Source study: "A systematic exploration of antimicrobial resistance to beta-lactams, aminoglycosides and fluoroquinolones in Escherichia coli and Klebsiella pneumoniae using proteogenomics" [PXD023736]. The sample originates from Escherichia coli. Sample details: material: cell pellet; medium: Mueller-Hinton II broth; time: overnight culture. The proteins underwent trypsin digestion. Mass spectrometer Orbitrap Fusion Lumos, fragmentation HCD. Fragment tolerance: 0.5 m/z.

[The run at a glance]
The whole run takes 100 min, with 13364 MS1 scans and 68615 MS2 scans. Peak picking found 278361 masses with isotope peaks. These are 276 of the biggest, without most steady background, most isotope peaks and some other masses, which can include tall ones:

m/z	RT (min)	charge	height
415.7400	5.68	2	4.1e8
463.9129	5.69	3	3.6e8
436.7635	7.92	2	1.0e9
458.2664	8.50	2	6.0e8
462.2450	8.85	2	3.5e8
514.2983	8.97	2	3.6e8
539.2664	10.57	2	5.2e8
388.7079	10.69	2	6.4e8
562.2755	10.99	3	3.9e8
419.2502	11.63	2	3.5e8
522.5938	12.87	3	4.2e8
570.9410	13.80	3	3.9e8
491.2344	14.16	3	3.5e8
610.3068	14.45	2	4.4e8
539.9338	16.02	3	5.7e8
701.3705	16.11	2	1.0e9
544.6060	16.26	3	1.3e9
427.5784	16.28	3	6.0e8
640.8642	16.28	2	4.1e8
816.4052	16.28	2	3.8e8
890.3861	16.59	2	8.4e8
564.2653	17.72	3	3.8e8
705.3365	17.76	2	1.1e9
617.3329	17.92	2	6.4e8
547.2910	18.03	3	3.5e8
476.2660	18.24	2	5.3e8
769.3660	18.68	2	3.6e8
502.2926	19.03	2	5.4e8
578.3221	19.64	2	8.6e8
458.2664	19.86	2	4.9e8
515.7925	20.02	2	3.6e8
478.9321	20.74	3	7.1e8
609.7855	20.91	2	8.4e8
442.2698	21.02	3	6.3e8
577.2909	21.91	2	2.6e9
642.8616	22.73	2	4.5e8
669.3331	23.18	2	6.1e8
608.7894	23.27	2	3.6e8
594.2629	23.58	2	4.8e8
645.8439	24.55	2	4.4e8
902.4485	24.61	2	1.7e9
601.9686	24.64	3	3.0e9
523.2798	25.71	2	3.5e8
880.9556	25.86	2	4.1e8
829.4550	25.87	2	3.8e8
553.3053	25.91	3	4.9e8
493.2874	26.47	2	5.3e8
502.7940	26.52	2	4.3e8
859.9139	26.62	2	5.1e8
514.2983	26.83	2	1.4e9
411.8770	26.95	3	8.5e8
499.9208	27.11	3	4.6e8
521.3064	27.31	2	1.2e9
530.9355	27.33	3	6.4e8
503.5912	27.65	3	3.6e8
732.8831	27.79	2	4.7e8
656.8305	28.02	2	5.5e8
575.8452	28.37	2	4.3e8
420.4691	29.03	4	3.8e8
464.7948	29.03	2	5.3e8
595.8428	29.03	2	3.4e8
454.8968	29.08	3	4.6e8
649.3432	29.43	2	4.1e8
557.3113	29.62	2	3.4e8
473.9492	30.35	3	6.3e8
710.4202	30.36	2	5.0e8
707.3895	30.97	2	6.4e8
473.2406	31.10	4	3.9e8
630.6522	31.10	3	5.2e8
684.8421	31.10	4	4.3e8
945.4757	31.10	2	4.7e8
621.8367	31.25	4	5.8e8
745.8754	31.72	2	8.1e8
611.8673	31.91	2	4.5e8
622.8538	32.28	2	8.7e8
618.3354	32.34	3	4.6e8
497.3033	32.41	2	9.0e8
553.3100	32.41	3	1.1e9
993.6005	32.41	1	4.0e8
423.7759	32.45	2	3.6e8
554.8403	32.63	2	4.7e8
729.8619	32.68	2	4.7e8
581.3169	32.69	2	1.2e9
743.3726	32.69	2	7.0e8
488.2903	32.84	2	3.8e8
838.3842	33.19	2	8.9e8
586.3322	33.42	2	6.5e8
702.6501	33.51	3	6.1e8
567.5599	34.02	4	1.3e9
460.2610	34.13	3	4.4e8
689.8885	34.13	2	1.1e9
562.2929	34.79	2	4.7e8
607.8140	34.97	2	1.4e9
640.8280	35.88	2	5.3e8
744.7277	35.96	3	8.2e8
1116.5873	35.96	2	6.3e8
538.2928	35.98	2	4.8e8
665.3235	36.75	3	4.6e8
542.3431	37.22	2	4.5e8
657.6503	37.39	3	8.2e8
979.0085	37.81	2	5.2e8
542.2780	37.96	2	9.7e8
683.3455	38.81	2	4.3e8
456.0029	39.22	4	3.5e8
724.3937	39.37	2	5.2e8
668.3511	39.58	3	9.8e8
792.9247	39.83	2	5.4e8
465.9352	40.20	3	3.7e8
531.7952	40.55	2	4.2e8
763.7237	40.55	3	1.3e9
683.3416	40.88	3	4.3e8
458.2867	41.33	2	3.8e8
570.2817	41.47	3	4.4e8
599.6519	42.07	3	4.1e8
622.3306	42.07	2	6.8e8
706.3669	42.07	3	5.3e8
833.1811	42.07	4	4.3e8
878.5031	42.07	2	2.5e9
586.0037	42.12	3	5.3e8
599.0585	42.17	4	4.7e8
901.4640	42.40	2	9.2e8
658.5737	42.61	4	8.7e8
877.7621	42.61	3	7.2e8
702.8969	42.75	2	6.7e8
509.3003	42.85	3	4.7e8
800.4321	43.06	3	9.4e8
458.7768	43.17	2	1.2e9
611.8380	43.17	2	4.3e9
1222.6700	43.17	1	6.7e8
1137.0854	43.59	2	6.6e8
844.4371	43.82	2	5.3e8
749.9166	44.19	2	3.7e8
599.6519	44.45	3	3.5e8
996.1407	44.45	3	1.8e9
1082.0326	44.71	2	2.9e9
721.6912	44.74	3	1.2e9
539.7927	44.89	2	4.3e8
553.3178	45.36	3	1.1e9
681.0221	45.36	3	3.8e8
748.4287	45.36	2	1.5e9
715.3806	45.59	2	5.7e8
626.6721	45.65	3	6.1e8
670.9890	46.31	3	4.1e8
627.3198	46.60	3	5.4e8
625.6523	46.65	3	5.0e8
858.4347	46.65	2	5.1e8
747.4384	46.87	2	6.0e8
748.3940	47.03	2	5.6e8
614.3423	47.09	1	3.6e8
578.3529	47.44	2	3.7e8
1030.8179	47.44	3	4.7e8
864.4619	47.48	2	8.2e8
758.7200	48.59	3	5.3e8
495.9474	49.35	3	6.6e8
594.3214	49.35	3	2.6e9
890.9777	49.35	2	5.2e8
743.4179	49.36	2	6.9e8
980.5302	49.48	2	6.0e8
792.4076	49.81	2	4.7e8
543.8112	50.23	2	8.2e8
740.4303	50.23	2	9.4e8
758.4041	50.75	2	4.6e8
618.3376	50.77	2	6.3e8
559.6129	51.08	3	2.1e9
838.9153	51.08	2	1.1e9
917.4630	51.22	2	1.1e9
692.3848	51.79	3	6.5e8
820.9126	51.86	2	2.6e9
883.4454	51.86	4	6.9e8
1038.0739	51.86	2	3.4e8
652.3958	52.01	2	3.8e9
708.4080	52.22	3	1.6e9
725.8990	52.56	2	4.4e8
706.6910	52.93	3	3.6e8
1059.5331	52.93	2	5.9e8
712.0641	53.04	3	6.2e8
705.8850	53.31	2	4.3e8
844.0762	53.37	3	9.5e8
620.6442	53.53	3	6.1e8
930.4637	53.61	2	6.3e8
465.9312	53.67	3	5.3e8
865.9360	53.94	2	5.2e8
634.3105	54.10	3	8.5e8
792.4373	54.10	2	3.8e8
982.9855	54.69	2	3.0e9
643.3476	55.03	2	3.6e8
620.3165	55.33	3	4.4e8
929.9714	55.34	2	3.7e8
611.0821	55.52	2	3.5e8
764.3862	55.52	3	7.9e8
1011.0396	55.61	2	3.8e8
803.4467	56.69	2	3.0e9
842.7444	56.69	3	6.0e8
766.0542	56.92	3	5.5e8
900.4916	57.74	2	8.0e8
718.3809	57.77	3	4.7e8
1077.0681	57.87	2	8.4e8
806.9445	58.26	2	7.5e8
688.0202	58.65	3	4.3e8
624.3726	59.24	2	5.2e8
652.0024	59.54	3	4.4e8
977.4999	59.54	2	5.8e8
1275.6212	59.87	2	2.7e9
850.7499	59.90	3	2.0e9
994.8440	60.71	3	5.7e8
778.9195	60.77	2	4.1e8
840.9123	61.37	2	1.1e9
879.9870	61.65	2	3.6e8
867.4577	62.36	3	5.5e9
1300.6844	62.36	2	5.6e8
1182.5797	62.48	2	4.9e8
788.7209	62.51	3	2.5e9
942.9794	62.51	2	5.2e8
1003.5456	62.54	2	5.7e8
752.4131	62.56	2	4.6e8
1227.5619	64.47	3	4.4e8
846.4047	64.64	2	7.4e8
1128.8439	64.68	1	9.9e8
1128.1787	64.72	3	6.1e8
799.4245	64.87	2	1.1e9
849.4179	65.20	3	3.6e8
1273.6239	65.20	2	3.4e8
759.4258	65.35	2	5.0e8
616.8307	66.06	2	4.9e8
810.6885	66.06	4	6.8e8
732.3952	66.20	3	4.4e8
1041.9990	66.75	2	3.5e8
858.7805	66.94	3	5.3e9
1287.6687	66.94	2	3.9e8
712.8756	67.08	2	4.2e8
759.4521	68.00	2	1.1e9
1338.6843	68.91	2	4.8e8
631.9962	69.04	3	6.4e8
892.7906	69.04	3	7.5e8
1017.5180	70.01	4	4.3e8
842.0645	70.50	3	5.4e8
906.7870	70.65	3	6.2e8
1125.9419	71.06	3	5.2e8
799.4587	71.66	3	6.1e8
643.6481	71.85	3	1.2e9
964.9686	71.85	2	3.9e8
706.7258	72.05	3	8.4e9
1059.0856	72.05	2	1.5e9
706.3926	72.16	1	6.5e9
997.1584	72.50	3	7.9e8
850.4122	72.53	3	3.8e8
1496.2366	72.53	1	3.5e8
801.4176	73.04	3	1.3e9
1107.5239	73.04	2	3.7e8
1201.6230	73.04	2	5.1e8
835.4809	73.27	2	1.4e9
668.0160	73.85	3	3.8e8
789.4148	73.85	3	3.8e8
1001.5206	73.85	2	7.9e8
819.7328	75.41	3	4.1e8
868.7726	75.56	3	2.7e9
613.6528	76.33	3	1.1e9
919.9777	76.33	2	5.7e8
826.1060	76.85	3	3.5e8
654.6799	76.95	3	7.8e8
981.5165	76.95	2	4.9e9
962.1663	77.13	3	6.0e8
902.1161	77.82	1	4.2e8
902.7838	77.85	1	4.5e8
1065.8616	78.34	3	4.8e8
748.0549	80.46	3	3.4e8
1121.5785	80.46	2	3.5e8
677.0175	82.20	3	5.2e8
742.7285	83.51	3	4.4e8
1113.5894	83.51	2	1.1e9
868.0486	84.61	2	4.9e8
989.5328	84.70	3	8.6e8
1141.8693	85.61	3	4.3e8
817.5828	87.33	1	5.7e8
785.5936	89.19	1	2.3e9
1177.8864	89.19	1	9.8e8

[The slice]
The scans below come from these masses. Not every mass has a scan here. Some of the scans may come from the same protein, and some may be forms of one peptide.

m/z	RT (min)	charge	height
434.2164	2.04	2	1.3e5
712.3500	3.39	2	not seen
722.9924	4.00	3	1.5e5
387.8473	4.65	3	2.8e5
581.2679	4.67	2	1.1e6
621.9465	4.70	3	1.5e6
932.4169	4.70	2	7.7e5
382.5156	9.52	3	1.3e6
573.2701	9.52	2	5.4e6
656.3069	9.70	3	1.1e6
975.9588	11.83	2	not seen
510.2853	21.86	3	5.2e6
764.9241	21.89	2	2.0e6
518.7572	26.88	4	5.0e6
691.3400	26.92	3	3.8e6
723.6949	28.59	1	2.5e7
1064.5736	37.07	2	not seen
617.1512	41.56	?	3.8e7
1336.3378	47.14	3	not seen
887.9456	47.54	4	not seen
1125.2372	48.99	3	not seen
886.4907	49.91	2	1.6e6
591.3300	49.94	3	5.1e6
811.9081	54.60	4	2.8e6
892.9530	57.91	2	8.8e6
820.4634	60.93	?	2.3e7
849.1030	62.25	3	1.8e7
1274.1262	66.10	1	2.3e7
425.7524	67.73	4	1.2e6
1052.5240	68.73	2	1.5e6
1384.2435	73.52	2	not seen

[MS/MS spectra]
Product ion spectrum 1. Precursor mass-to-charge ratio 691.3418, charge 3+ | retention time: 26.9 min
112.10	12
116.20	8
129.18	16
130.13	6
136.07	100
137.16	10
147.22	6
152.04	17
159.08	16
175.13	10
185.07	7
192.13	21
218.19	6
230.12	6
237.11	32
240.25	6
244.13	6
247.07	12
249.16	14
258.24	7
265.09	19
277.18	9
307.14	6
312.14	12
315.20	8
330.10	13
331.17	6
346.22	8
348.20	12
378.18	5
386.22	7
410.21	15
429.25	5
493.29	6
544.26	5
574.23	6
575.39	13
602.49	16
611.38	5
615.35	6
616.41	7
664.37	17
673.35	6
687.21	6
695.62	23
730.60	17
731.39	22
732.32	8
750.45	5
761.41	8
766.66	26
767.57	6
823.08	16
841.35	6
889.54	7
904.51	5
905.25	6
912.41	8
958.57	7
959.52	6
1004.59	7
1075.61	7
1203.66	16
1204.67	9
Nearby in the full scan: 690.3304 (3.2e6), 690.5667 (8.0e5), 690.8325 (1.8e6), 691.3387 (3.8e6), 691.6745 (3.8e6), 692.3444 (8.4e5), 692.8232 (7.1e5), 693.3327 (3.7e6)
Rank 1: YTYLAAWGAADKADGGDKAK
Certainty: secure, 99%
Ions assigned: 147.22 y1+; 218.19 y2+; 346.22 y3+; 575.39 y6+; 761.41 y8+; 889.54 y9+; 1004.59 y10+; 1075.61 y11+; 1203.66 y13+; 602.49 y13++; 695.62 y14++; 766.66 y16++; 823.08 y17++; 904.51 y18++; 265.09 b2+; 129.18 y1-H2O+; 673.35 y7-NH3+; 247.07 b2-H2O+; 410.21 b3-H2O+; 237.11 a2+; 136.07 Imm-Y; 159.08 Imm-W; 1204.67 y13+ 13C

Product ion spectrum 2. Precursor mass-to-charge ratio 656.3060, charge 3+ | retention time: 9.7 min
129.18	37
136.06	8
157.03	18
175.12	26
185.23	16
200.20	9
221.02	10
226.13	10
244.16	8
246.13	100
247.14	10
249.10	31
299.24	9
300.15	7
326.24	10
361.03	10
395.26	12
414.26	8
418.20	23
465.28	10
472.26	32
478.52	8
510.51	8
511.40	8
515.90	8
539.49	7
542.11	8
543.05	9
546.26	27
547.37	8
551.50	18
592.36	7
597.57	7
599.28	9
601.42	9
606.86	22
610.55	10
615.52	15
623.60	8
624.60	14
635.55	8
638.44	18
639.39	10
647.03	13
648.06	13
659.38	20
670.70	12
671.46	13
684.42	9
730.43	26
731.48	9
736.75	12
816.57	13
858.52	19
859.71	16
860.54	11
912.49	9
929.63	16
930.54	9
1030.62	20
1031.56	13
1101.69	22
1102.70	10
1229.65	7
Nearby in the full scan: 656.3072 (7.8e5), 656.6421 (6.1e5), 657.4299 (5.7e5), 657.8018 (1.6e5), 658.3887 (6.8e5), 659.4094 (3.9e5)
Rank 1: M[Oxidation]TSC[Carbamidomethyl]NQQATAQALKGDAR
Certainty: secure, 99%
Ions assigned: 175.12 y1+; 246.13 y2+; 418.20 y4+; 659.38 y6+; 730.43 y7+; 858.52 y8+; 929.63 y9+; 465.28 y9++; 1030.62 y10+; 515.90 y10++; 1101.69 y11+; 551.50 y11++; 1229.65 y12+; 615.52 y12++; 736.75 y14++; 816.57 y15++; 249.10 b2+; 912.49 y9-NH3+; 221.02 a2+; 546.26 y5+ or b10-H2O++; 731.48 y7+ 13C; 930.54 y9+ 13C; 1031.56 y10+ 13C; 1102.70 y11+ 13C

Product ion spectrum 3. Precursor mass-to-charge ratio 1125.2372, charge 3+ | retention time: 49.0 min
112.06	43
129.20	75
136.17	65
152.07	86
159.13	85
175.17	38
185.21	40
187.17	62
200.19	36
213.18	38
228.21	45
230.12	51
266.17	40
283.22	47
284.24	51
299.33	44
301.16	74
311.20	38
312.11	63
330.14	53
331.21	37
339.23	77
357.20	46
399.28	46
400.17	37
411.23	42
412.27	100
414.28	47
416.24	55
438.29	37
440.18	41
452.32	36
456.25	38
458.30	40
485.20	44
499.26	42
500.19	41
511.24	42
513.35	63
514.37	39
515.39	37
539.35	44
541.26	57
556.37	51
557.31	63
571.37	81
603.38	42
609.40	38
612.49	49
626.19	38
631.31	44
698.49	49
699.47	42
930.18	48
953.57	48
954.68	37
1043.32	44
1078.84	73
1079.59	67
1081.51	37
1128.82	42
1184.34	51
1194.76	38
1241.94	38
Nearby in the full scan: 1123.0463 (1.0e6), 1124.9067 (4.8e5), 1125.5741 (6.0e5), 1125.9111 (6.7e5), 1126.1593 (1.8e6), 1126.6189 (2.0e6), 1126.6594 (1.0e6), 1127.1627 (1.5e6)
Rank 1: DANDTGSTEVQVALLTAQINHLQGHFAEHKK with an M+1 precursor
Certainty: favoured, 80%
Ions assigned: 412.27 y3+; 612.49 y5+; 953.57 y8+; 1081.51 y9+; 1194.76 y10+; 930.18 y16++; 1043.32 y18++; 1078.84 y19++; 1241.94 y22++; 187.17 b2+; 301.16 b3+; 416.24 b4+; 129.20 y1-H2O+; 499.26 b5-H2O+; 159.13 a2+; 954.68 y8+ 13C

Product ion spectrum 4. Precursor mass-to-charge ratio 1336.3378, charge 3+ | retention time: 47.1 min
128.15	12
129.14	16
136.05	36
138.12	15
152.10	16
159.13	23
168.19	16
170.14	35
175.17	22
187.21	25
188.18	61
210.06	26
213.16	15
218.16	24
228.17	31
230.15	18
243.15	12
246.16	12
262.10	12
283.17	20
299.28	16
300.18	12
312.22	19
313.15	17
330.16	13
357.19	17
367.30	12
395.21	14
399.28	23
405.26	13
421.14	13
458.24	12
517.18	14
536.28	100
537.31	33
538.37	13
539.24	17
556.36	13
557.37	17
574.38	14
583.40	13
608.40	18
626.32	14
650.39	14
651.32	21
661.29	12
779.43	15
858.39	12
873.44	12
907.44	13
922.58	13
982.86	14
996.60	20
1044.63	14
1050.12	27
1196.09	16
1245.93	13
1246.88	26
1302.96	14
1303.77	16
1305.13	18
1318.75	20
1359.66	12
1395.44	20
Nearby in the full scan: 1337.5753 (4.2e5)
Rank 1: DANDTGSTEVQVALLTAQIN[Deamidated]HLQGHFAEHKKDHHSR with an M+1 precursor
Certainty: uncertain, 40%
Competing matches: DANDTGSTEVQVALLTAQINHLQGHFAEHKKDHHSR with an M+2 precursor (outside chance, 20%); DANDTGSTEVQVALLTAQINHLQ[Deamidated]GHFAEHKKDHHSR with an M+1 precursor (outside chance, 20%); DANDTGSTEVQVALLTAQ[Deamidated]INHLQGHFAEHKKDHHSR with an M+1 precursor (outside chance, 5%)
Either deamidation, or the instrument picked a heavier isotope.
Ions assigned under the best match: 175.17 y1+; 262.10 y2+; 399.28 y3+; 536.28 y4+; 651.32 y5+; 779.43 y6+; 907.44 y7+; 1044.63 y8+; 1196.09 y20++; 1246.88 y21++; 1359.66 y23++; 1395.44 y24++; 187.21 b2+; 517.18 b5+; 574.38 b6+; 661.29 b7+; 283.17 b3-H2O+; 873.44 b9-H2O+; 159.13 a2+; 537.31 y4+ 13C

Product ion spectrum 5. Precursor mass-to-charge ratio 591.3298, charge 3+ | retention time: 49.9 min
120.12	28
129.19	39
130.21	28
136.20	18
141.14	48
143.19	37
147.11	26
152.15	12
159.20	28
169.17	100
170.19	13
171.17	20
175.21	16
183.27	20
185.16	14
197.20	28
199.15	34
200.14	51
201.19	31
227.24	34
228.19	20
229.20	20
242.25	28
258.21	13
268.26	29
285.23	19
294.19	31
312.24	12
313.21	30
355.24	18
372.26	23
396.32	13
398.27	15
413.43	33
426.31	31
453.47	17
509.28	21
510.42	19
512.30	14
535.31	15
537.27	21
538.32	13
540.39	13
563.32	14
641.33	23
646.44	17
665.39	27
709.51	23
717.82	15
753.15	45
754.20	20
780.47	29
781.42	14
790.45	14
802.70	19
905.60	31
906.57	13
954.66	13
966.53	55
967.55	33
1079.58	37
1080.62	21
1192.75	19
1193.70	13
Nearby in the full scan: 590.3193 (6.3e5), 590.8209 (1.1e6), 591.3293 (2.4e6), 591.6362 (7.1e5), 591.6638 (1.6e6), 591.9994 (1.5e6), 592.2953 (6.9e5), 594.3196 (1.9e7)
Rank 1: APVAGALLIWDKGGEFK
Certainty: secure, 99%
Ions assigned: 147.11 y1+; 294.19 y2+; 537.27 y5+; 665.39 y6+; 780.47 y7+; 966.53 y8+; 1079.58 y9+; 540.39 y9++; 1192.75 y10+; 398.27 y10+++; 717.82 y13++; 753.15 y14++; 802.70 y15++; 169.17 b2+; 268.26 b3+; 396.32 b5+; 129.19 y1-H2O+; 141.14 a2+; 120.12 Imm-F; 159.20 Imm-W; 781.42 y7+ 13C; 967.55 y8+ 13C; 1080.62 y9+ 13C; 1193.70 y10+ 13C

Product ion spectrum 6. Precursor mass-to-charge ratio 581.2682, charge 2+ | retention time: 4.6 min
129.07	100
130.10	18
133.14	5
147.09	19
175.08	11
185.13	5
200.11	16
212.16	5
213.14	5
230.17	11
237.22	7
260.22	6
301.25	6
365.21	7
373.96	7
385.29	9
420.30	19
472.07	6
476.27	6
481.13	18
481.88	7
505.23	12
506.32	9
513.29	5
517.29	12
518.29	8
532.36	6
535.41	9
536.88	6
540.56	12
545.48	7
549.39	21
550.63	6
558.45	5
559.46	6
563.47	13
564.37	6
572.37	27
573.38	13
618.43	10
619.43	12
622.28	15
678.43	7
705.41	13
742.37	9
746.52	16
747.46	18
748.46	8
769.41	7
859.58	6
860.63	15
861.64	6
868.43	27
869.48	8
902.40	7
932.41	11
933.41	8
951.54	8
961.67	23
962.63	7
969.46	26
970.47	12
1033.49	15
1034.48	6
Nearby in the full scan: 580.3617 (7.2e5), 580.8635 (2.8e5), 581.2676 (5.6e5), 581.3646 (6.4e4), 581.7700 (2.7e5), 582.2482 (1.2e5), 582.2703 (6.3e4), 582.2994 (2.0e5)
Rank 1: KTYM[Oxidation]SDC[Carbamidomethyl]LK
Certainty: secure, 99%
Ions assigned: 147.09 y1+; 260.22 y2+; 420.30 y3+; 535.41 y4+; 622.28 y5+; 769.41 y6+; 385.29 y6++; 932.41 y7+; 1033.49 y8+; 230.17 b2+; 742.37 b6+; 902.40 b7+; 129.07 y1-H2O+; 212.16 b2-H2O+; 213.14 b2-NH3+; 365.21 a3+; 517.29 y8++ or y4-H2O+; 572.37 precursor-H2O++; 933.41 y7+ 13C; 1034.48 y8+ 13C

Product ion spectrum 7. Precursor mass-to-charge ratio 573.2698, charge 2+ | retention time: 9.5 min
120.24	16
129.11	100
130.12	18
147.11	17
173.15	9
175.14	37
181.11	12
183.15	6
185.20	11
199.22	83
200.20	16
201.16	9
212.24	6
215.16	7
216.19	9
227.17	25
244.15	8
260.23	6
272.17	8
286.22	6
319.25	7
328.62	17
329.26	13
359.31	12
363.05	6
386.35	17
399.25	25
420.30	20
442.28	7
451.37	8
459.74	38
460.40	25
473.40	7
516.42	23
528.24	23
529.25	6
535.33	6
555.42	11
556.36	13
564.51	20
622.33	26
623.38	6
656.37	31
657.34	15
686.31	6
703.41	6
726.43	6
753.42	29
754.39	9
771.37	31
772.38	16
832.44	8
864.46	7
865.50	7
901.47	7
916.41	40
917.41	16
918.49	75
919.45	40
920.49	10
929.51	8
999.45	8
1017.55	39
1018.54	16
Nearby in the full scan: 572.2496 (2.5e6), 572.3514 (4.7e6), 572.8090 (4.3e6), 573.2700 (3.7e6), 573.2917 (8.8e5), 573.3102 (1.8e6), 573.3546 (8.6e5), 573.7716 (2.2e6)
Against scan 6, this peptide measures about 16.00 Da lighter. Recurring here: scan 6's y1+, y2+, y3+, y4+ and y5+. Moved by the same mass: that scan's b6+ to 726.43, y6+ to 753.42, y7+ to 916.41, y8+ to 1017.55.
Rank 1: KTYMSDC[Carbamidomethyl]LK
Certainty: secure, 99%
Ions assigned: 147.11 y1+; 260.23 y2+; 420.30 y3+; 535.33 y4+; 622.33 y5+; 753.42 y6+; 916.41 y7+; 1017.55 y8+; 726.43 b6+; 999.45 b8+; 129.11 y1-H2O+; 212.24 b2-H2O+; 564.51 precursor-H2O++; 623.38 y5+ 13C; 754.39 y6+ 13C; 917.41 y7+ 13C; 1018.54 y8+ 13C

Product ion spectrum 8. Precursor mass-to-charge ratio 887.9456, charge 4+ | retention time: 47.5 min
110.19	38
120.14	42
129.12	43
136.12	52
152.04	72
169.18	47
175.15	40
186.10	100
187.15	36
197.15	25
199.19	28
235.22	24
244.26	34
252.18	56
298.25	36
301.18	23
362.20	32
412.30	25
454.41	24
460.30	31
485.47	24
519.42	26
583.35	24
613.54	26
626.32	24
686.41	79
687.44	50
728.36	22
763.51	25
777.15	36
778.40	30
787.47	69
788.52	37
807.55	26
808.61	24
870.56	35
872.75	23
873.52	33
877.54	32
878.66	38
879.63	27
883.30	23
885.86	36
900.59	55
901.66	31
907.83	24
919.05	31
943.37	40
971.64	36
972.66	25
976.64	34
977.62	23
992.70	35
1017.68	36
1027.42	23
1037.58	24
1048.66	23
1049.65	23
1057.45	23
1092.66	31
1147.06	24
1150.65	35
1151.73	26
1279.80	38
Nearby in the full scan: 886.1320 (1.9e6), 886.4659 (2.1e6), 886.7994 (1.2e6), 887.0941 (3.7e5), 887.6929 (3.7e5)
Rank 1: QQALINGEWLDANNGEAIDVTNPANGDKLGSVPK
Certainty: uncertain, 45%
Ions assigned: 244.26 y2+; 728.36 y7+; 900.59 y9+; 1048.66 y21++; 1027.42 b19++; 412.30 y4-H2O+; 583.35 y6-NH3+; 129.12 y1-H2O+ or b2++; 901.66 y9+ 13C

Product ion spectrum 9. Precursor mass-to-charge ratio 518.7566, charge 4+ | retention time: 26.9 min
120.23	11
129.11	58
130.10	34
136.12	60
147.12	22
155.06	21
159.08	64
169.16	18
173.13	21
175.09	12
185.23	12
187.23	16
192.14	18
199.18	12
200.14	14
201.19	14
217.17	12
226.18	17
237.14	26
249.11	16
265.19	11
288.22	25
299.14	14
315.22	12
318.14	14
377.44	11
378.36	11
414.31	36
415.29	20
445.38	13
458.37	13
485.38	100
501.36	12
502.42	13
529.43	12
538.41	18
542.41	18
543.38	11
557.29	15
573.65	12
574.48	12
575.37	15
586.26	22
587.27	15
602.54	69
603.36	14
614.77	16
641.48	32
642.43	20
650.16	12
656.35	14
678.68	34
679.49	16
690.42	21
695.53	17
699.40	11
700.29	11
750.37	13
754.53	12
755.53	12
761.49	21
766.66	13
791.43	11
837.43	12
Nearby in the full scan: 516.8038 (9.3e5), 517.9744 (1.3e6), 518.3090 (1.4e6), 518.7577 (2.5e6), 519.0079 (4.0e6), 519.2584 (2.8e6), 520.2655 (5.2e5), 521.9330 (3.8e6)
The same neutral mass as scan 1, at another charge and at about the same time. Recurring here: that scan's b2+, y1+, y6+, y8+, y13++, y14++ and y16++.
Rank 1: YTYLAAWGAADKADGGDKAK
Certainty: secure, 99%
Ions assigned: 147.12 y1+; 575.37 y6+; 690.42 y7+; 761.49 y8+; 538.41 y11++; 602.54 y13++; 695.53 y14++; 766.66 y16++; 265.19 b2+; 656.35 b12++; 129.11 y1-H2O+; 201.19 y2-NH3+; 501.36 y5-NH3+; 237.14 a2+; 136.12 Imm-Y; 159.08 Imm-W

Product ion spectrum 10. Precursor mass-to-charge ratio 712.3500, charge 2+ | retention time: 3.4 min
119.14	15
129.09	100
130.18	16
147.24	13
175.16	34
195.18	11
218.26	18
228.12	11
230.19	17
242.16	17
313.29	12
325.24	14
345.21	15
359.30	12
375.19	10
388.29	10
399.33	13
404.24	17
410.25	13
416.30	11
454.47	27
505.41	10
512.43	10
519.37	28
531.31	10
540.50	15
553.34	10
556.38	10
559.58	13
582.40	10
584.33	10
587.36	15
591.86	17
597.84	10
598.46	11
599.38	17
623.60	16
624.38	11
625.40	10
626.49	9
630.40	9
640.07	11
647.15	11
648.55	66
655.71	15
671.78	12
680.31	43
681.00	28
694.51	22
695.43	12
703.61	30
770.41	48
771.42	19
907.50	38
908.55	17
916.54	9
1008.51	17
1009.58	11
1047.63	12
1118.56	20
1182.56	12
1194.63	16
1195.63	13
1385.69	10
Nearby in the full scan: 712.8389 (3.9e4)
Rank 1: LKAM[Oxidation]GEMKN[Deamidated]GEAK
Certainty: favoured, 65%
Competing matches: LKAMGEM[Oxidation]KN[Deamidated]GEAK (outside chance, 35%)
The site of the modification is ambiguous.
Ions assigned under the best match: 147.24 y1+; 218.26 y2+; 404.24 y4+; 519.37 y5+; 907.50 y8+; 454.47 y8++; 556.38 y10++; 1182.56 y11+; 591.86 y11++; 242.16 b2+; 313.29 b3+; 129.09 y1-H2O+; 703.61 precursor-H2O++; 908.55 y8+ 13C

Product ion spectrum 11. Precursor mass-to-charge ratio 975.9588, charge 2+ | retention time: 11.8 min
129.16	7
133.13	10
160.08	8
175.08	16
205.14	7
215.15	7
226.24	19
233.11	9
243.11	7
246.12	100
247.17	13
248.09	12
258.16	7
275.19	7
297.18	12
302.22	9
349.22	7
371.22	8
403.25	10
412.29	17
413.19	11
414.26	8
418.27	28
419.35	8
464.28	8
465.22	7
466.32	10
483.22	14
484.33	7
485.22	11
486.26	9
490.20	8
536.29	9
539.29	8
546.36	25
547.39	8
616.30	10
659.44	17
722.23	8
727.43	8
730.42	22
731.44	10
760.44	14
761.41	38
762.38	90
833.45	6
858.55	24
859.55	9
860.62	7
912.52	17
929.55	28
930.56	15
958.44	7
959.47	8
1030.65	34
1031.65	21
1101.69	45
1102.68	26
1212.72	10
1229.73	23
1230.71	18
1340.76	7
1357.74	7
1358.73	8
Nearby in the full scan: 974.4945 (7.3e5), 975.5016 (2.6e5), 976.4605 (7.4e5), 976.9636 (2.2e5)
Against scan 2, this peptide measures about 15.99 Da lighter. The peaks in common include scan 2's y4+, y6+, y7+, y8+, y9+, y10+, y11+ and y12+. Shifted by that mass: that scan's b2+ to 233.11.
Rank 1: MTSC[Carbamidomethyl]NQQATAQALKGDAR
Certainty: secure, 99%
Ions assigned: 175.08 y1+; 246.12 y2+; 418.27 y4+; 546.36 y5+; 659.44 y6+; 730.42 y7+; 858.55 y8+; 929.55 y9+; 1030.65 y10+; 1101.69 y11+; 1229.73 y12+; 1357.74 y13+; 233.11 b2+; 722.23 b6+; 912.52 y9-NH3+; 1212.72 y12-NH3+; 1340.76 y13-NH3+; 727.43 y14-H2O++; 215.15 b2-H2O+; 302.22 b3-H2O+; 833.45 b7-NH3+; 205.14 a2+; 419.35 y4+ 13C; 547.39 y5+ 13C; 731.44 y7+ 13C; 859.55 y8+ 13C; 930.56 y9+ 13C; 1031.65 y10+ 13C; 1102.68 y11+ 13C; 1230.71 y12+ 13C

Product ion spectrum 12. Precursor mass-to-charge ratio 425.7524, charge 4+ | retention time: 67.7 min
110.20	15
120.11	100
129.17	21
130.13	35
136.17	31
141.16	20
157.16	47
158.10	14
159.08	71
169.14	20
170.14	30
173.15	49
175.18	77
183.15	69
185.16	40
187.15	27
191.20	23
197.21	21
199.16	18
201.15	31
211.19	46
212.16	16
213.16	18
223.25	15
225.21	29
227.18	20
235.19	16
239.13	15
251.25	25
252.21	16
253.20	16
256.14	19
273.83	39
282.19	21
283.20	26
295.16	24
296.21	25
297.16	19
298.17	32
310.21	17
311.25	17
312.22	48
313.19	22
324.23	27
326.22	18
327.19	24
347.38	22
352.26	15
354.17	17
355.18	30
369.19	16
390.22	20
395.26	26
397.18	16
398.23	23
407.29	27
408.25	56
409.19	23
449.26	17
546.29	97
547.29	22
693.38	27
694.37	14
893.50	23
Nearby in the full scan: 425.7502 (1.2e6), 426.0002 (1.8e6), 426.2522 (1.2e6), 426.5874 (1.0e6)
Rank 1: AILPILWSLFPHHR
Certainty: secure, 99%
Ions assigned: 175.18 y1+; 312.22 y2+; 449.26 y3+; 225.21 y3++; 546.29 y4+; 273.83 y4++; 693.38 y5+; 347.38 y5++; 893.50 y7+; 185.16 b2+; 298.17 b3+; 395.26 b4+; 295.16 y2-NH3+; 157.16 a2+ or y1-H2O+; 110.20 Imm-H; 120.11 Imm-F; 159.08 Imm-W; 547.29 y4+ 13C; 694.37 y5+ 13C

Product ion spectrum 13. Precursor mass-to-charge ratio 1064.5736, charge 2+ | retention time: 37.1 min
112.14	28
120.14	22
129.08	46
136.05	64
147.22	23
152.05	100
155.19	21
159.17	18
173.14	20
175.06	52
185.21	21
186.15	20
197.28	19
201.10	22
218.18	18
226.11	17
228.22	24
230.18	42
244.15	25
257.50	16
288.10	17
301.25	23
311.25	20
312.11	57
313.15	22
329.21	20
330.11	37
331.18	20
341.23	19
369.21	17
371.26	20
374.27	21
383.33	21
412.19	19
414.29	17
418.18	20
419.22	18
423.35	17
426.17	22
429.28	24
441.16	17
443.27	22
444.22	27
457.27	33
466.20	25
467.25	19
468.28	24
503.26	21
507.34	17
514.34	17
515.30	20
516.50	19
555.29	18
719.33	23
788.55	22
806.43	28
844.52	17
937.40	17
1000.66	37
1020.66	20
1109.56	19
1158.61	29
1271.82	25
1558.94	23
Rank 1: KTAGVLGDDLSLNAQQVSGVR
Certainty: secure, 99%
Ions assigned: 175.06 y1+; 418.18 y4+; 844.52 y8+; 1158.61 y11+; 1271.82 y12+; 1558.94 y15+; 1000.66 y20++; 230.18 b2+; 301.25 b3+; 457.27 b5+; 806.43 b16++; 341.23 b4-NH3+; 429.28 a5+

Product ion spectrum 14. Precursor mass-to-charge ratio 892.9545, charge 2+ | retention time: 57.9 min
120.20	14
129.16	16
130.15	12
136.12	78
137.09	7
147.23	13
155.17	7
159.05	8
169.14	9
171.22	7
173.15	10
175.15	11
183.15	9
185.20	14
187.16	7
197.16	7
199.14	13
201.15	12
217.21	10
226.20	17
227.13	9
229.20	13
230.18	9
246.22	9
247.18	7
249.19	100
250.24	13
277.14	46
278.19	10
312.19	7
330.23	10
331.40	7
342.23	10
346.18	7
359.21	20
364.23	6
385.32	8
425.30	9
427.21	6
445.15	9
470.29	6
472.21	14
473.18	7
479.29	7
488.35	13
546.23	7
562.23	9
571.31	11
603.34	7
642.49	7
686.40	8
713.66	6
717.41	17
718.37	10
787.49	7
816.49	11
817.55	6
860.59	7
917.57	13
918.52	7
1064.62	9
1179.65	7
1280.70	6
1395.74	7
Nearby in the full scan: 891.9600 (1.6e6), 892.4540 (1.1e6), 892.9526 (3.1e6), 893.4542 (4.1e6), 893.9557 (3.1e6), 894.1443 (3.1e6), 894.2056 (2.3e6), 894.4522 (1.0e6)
Rank 1: YLLDTDFTVNDELVK
Certainty: secure, 99%
Ions assigned: 147.23 y1+; 246.22 y2+; 359.21 y3+; 488.35 y4+; 603.34 y5+; 717.41 y6+; 816.49 y7+; 917.57 y8+; 1064.62 y9+; 1179.65 y10+; 1395.74 y12+; 277.14 b2+; 129.16 y1-H2O+; 229.20 y2-NH3+; 342.23 y3-NH3+; 470.29 y4-H2O+; 249.19 a2+; 120.20 Imm-F; 718.37 y6+ 13C; 817.55 y7+ 13C; 918.52 y8+ 13C

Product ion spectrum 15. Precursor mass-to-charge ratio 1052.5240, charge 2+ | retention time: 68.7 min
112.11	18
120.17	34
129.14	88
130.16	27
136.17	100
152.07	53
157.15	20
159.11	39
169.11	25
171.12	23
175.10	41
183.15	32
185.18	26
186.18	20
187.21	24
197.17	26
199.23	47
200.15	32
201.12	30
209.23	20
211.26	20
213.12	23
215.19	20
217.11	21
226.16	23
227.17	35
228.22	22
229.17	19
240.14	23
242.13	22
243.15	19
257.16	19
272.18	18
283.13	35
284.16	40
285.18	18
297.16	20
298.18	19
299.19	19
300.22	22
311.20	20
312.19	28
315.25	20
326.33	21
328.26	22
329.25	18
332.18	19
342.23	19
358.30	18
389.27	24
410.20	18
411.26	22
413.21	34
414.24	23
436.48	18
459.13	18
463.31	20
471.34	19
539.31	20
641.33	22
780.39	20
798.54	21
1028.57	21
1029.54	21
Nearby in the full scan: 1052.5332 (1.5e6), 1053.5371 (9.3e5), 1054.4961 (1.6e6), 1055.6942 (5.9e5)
Rank 1: unknown

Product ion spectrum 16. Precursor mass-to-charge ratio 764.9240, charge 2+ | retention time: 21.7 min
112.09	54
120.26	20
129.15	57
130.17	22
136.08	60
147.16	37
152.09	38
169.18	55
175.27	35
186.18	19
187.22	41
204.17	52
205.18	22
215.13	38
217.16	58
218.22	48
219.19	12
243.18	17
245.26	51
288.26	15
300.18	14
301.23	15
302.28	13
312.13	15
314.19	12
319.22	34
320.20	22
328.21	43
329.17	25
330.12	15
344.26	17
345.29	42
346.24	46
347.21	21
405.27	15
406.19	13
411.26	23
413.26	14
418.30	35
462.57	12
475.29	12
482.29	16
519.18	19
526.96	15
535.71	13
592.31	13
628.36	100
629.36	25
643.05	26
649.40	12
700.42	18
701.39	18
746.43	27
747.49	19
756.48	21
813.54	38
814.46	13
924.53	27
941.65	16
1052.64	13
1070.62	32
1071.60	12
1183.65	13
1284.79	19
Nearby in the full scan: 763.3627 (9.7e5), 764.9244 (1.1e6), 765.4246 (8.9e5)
Rank 1: LMTLEQGKPLAEAK
Certainty: secure, 99%
Ions assigned: 147.16 y1+; 218.22 y2+; 347.21 y3+; 418.30 y4+; 628.36 y6+; 756.48 y7+; 813.54 y8+; 941.65 y9+; 1070.62 y10+; 1183.65 y11+; 1284.79 y12+; 643.05 y12++; 245.26 b2+; 346.24 b3+; 129.15 y1-H2O+; 924.53 y9-NH3+; 1052.64 y10-H2O+; 526.96 y10-H2O++; 328.21 b3-H2O+; 217.16 a2+; 592.31 y11++ or b11++; 629.36 y6+ 13C; 814.46 y8+ 13C; 1071.60 y10+ 13C

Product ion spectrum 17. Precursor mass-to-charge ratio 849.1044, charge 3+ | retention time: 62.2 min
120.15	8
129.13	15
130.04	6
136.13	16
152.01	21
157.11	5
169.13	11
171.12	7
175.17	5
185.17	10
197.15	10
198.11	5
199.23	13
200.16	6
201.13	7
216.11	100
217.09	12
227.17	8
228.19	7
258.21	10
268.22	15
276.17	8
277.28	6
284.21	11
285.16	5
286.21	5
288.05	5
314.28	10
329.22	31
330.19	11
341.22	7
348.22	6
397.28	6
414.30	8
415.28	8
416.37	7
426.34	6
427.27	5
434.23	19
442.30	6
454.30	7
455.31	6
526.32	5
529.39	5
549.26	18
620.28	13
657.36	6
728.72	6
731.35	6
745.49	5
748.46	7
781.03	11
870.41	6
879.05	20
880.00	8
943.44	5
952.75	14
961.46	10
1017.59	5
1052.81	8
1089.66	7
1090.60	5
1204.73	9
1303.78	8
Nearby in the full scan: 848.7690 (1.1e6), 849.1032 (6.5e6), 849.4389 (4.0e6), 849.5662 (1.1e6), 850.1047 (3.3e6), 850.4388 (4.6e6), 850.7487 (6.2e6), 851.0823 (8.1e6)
Rank 1: TNILAEFPVAWVDKNVQAN[Deamidated]GTEK
Certainty: secure, 99%
Ions assigned: 276.17 y2+; 434.23 y4+; 549.26 y5+; 620.28 y6+; 748.46 y7+; 961.46 y9+; 1089.66 y10+; 1204.73 y11+; 1303.78 y12+; 745.49 y13++; 781.03 y14++; 879.05 y16++; 952.75 y17++; 1052.81 y19++; 216.11 b2+; 329.22 b3+; 442.30 b4+; 129.13 y1-H2O+; 258.21 y2-H2O+; 731.35 y7-NH3+; 414.30 a4+; 120.15 Imm-F; 1090.60 y10+ 13C

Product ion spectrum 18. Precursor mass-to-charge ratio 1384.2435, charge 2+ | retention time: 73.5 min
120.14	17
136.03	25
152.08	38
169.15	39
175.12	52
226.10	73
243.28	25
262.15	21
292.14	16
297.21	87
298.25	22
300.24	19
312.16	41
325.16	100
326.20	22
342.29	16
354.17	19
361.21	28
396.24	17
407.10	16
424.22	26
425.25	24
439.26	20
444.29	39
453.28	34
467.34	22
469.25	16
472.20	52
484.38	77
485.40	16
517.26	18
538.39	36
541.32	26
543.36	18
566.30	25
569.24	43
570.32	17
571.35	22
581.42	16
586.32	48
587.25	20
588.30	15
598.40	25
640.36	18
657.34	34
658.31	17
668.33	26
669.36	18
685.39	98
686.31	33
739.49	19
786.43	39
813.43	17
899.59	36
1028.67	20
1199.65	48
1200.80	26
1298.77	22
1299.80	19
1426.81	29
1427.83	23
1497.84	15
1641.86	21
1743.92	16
Rank 1: AGIPAGVFNVVTGSAGAVGNELTSNPLVR
Certainty: secure, 99%
Ions assigned: 175.12 y1+; 484.38 y4+; 598.40 y5+; 685.39 y6+; 786.43 y7+; 899.59 y8+; 1028.67 y9+; 1199.65 y11+; 1298.77 y12+; 1426.81 y14+; 1497.84 y15+; 1641.86 y17+; 566.30 b7+; 581.42 y5-NH3+; 668.33 y6-NH3+; 439.26 a6+; 467.34 b6+ or y4-NH3+; 120.14 Imm-F; 485.40 y4+ 13C; 686.31 y6+ 13C; 1200.80 y11+ 13C; 1299.80 y12+ 13C; 1427.83 y14+ 13C

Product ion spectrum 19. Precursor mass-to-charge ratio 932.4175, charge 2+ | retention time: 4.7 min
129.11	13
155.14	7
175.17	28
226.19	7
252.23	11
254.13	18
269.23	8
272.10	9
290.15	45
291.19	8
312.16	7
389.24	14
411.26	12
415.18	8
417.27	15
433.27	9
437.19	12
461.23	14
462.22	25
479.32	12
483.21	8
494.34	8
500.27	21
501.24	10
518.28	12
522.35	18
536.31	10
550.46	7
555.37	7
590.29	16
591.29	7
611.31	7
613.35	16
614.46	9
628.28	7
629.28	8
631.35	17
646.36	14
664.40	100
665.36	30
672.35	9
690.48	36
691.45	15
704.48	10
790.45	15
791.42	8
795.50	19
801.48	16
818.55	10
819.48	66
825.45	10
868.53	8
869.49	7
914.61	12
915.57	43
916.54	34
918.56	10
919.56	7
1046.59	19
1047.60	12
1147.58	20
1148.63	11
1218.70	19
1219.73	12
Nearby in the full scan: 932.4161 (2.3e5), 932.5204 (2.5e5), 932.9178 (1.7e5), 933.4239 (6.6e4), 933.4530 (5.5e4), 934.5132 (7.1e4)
Rank 1: EC[Carbamidomethyl]NNQATQQSLKGDDR
Certainty: secure, 99%
Ions assigned: 175.17 y1+; 462.22 y4+; 590.29 y5+; 790.45 y7+; 918.56 y8+; 1046.59 y9+; 1147.58 y10+; 1218.70 y11+; 518.28 b4+; 646.36 b5+; 272.10 b2-H2O+; 500.27 b4-H2O+; 628.28 b5-H2O+; 629.28 b5-NH3+; 290.15 y2+ or b2+; 591.29 y5+ 13C; 791.42 y7+ 13C; 919.56 y8+ 13C; 1047.60 y9+ 13C; 1148.63 y10+ 13C; 1219.73 y11+ 13C

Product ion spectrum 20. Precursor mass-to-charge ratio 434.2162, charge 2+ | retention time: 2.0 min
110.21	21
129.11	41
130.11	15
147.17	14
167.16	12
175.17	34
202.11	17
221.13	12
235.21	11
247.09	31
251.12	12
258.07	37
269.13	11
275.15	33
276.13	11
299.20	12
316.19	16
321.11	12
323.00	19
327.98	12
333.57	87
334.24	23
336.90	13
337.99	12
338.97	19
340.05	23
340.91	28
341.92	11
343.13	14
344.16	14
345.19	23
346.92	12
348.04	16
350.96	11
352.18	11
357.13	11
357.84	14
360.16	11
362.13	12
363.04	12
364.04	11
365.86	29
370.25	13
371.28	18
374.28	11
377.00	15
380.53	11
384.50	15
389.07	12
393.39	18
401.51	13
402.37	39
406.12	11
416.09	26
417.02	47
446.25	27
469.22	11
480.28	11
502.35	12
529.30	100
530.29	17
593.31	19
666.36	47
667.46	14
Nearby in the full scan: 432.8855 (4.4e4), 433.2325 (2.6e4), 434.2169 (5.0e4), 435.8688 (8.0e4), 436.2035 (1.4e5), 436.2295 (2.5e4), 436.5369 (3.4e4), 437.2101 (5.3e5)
Rank 1: HHM[Oxidation]ITGR
Certainty: favoured, 70%
Ions assigned: 175.17 y1+; 446.25 y4+; 593.31 y5+; 365.86 y6++; 275.15 b2+; 316.19 y3-NH3+; 247.09 a2+

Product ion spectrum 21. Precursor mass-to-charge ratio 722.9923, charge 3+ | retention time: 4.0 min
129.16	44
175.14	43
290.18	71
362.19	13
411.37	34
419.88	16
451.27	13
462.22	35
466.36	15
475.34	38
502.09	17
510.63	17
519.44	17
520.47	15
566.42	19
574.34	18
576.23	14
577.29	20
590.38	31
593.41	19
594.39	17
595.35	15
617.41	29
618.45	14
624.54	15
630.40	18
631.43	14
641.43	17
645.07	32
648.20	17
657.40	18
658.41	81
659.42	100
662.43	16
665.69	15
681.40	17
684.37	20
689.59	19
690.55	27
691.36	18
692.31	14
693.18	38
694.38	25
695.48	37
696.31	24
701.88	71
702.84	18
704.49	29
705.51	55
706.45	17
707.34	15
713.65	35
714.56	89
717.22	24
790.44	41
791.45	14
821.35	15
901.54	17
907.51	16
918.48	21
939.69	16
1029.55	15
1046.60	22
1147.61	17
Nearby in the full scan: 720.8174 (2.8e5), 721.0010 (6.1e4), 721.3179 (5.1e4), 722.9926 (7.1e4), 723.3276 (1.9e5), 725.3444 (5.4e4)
Relative to scan 19, the neutral mass is about 303.13 Da heavier. Recurring here: that scan's y1+, y4+, y5+, y7+, y8+, y9+ and y10+. Shifted by that mass: scan 19's b4+ to 821.35 (b6+ here).
Rank 1: M[Oxidation]REC[Carbamidomethyl]NNQATQQSLKGDDR
Certainty: secure, 99%
Ions assigned: 175.14 y1+; 290.18 y2+; 462.22 y4+; 590.38 y5+; 790.44 y7+; 918.48 y8+; 1046.60 y9+; 1147.61 y10+; 574.34 y10++; 821.35 b6+; 411.37 b6++; 475.34 b7++; 689.59 b11++; 939.69 b16++; 1029.55 y9-NH3+; 576.23 b4-NH3+; 717.22 precursor-H2O+++; 791.45 y7+ 13C

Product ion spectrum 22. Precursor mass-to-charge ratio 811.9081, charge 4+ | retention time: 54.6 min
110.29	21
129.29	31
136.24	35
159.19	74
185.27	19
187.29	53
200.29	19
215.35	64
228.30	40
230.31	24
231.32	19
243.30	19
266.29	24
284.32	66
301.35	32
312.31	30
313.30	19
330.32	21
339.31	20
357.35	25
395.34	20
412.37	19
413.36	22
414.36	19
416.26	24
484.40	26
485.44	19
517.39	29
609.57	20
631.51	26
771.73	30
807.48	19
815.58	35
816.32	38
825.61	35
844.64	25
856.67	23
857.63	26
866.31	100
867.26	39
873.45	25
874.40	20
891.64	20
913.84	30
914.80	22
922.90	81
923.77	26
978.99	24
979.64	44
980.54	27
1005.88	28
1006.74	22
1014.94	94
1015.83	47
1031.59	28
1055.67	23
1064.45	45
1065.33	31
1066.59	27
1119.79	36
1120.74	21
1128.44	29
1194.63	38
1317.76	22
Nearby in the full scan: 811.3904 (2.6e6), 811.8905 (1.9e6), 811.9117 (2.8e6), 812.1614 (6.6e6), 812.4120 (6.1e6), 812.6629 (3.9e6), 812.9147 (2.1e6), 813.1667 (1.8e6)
Rank 1: DANDTGSTEVQVALLTAQINHLQGHFAEHK
Certainty: secure, 99%
Ions assigned: 284.32 y2+; 413.36 y3+; 484.40 y4+; 631.51 y5+; 825.61 y7+; 1066.59 y9+; 1317.76 y11+; 815.58 y14++; 866.31 y15++; 922.90 y16++; 1014.94 y18++; 1064.45 y19++; 1128.44 y20++; 187.29 b2+; 301.35 b3+; 416.26 b4+; 517.39 b5+; 129.29 y1-H2O+; 266.29 y2-H2O+; 395.34 y3-H2O+; 1005.88 y18-H2O++; 873.45 b9-H2O+; 159.19 a2+; 609.57 b12++ or y16-H2O+++; 110.29 Imm-H

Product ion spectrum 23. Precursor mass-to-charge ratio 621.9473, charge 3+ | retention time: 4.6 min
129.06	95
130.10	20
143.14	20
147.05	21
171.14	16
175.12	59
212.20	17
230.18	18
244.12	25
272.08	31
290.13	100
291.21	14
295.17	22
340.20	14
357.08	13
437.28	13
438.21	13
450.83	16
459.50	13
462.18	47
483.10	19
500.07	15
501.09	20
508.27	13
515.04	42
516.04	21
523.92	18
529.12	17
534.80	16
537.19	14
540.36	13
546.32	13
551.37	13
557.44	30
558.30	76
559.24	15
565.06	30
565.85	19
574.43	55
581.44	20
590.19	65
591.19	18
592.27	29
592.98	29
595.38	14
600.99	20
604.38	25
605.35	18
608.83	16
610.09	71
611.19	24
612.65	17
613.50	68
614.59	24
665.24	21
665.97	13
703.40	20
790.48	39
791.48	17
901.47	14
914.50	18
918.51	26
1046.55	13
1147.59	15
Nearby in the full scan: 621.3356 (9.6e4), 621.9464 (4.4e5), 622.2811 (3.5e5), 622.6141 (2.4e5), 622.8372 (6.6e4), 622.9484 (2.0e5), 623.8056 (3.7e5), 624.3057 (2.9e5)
The same neutral mass as scan 19, in a different charge state and at about the same time. Shared peaks include scan 19's y1+, y4+, y5+, y7+, y8+, y9+ and y10+.
Rank 1: EC[Carbamidomethyl]NNQATQQSLKGDDR
Certainty: secure, 99%
Ions assigned: 175.12 y1+; 462.18 y4+; 590.19 y5+; 703.40 y6+; 790.48 y7+; 918.51 y8+; 1046.55 y9+; 523.92 y9++; 1147.59 y10+; 574.43 y10++; 610.09 y11++; 581.44 b10++; 500.07 b4-H2O+; 501.09 b4-NH3+; 272.08 b2-H2O+ or y2-H2O+; 290.13 y2+ or b2+; 591.19 y5+ 13C; 791.48 y7+ 13C

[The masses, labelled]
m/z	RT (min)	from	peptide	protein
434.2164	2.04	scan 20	HHM[Oxidation]ITGR (uncertain)	gss, if the peptide is right
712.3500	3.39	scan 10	LKAM[Oxidation]GEMKN[Deamidated]GEAK (site uncertain)	tmaR
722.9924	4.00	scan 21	M[Oxidation]REC[Carbamidomethyl]NNQATQQSLKGDDR	psiF
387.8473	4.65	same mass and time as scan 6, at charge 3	KTYM[Oxidation]SDC[Carbamidomethyl]LK	psiF
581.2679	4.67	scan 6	KTYM[Oxidation]SDC[Carbamidomethyl]LK	psiF
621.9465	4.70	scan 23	EC[Carbamidomethyl]NNQATQQSLKGDDR	psiF
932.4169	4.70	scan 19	EC[Carbamidomethyl]NNQATQQSLKGDDR	psiF
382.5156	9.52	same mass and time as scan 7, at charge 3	KTYMSDC[Carbamidomethyl]LK	psiF
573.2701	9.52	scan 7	KTYMSDC[Carbamidomethyl]LK	psiF
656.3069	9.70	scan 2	M[Oxidation]TSC[Carbamidomethyl]NQQATAQALKGDAR	psiF
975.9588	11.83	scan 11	MTSC[Carbamidomethyl]NQQATAQALKGDAR	psiF
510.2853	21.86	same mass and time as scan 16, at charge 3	LMTLEQGKPLAEAK	gabD
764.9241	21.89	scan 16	LMTLEQGKPLAEAK	gabD
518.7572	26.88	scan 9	YTYLAAWGAADKADGGDKAK	a variant or close relative of cysP
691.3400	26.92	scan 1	YTYLAAWGAADKADGGDKAK	a variant or close relative of cysP
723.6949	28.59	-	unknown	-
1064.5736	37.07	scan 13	KTAGVLGDDLSLNAQQVSGVR	yedI
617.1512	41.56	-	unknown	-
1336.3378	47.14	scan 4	DANDTGSTEVQVALLTAQIN[Deamidated]HLQGHFAEHKKDHHSR with an M+1 precursor (uncertain)	rpsO
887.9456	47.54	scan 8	QQALINGEWLDANNGEAIDVTNPANGDKLGSVPK (only a guess)	gabD, if the peptide is right
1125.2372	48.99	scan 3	DANDTGSTEVQVALLTAQINHLQGHFAEHKK with an M+1 precursor (uncertain)	rpsO, if the peptide is right
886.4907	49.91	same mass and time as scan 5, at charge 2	APVAGALLIWDKGGEFK	gss
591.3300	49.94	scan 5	APVAGALLIWDKGGEFK	gss
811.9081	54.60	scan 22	DANDTGSTEVQVALLTAQINHLQGHFAEHK	rpsO
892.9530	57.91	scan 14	YLLDTDFTVNDELVK	gss
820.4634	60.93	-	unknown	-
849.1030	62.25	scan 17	TNILAEFPVAWVDKNVQAN[Deamidated]GTEK	cysP
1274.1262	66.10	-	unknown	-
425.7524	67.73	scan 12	AILPILWSLFPHHR	gss
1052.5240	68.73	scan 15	unknown	-
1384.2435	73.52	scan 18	AGIPAGVFNVVTGSAGAVGNELTSNPLVR	a variant or close relative of gabD

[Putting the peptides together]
- Scans 1, 9 and 17: 2 peptides of Thiosulfate-binding protein (cysP, P16700) or of its close relatives.
- Scans 2, 6, 7, 11, 19, 21 and 23: 4 peptides of Phosphate starvation-inducible protein PsiF (psiF, P0AFM4). These scans cover residues 33-59 and 77-94 of its 106 residues.
- Scans 4 and 22: 2 peptides of Small ribosomal subunit protein uS15 (rpsO, Q8X9M2). These scans cover residues 18-53 of its 89 residues. Scan 3 may belong here too.
- Scans 5, 12 and 14: 3 peptides of Bifunctional glutathionylspermidine synthetase/amidase (gss, P0AES0). These scans cover residues 111-127 and 499-527 of its 619 residues. Scan 20 may belong here too.
- Scans 16 and 18: 2 peptides of Succinate-semialdehyde dehydrogenase [NADP(+)] GabD (gabD, P25526) or of its close relatives. Scan 8 may belong here too.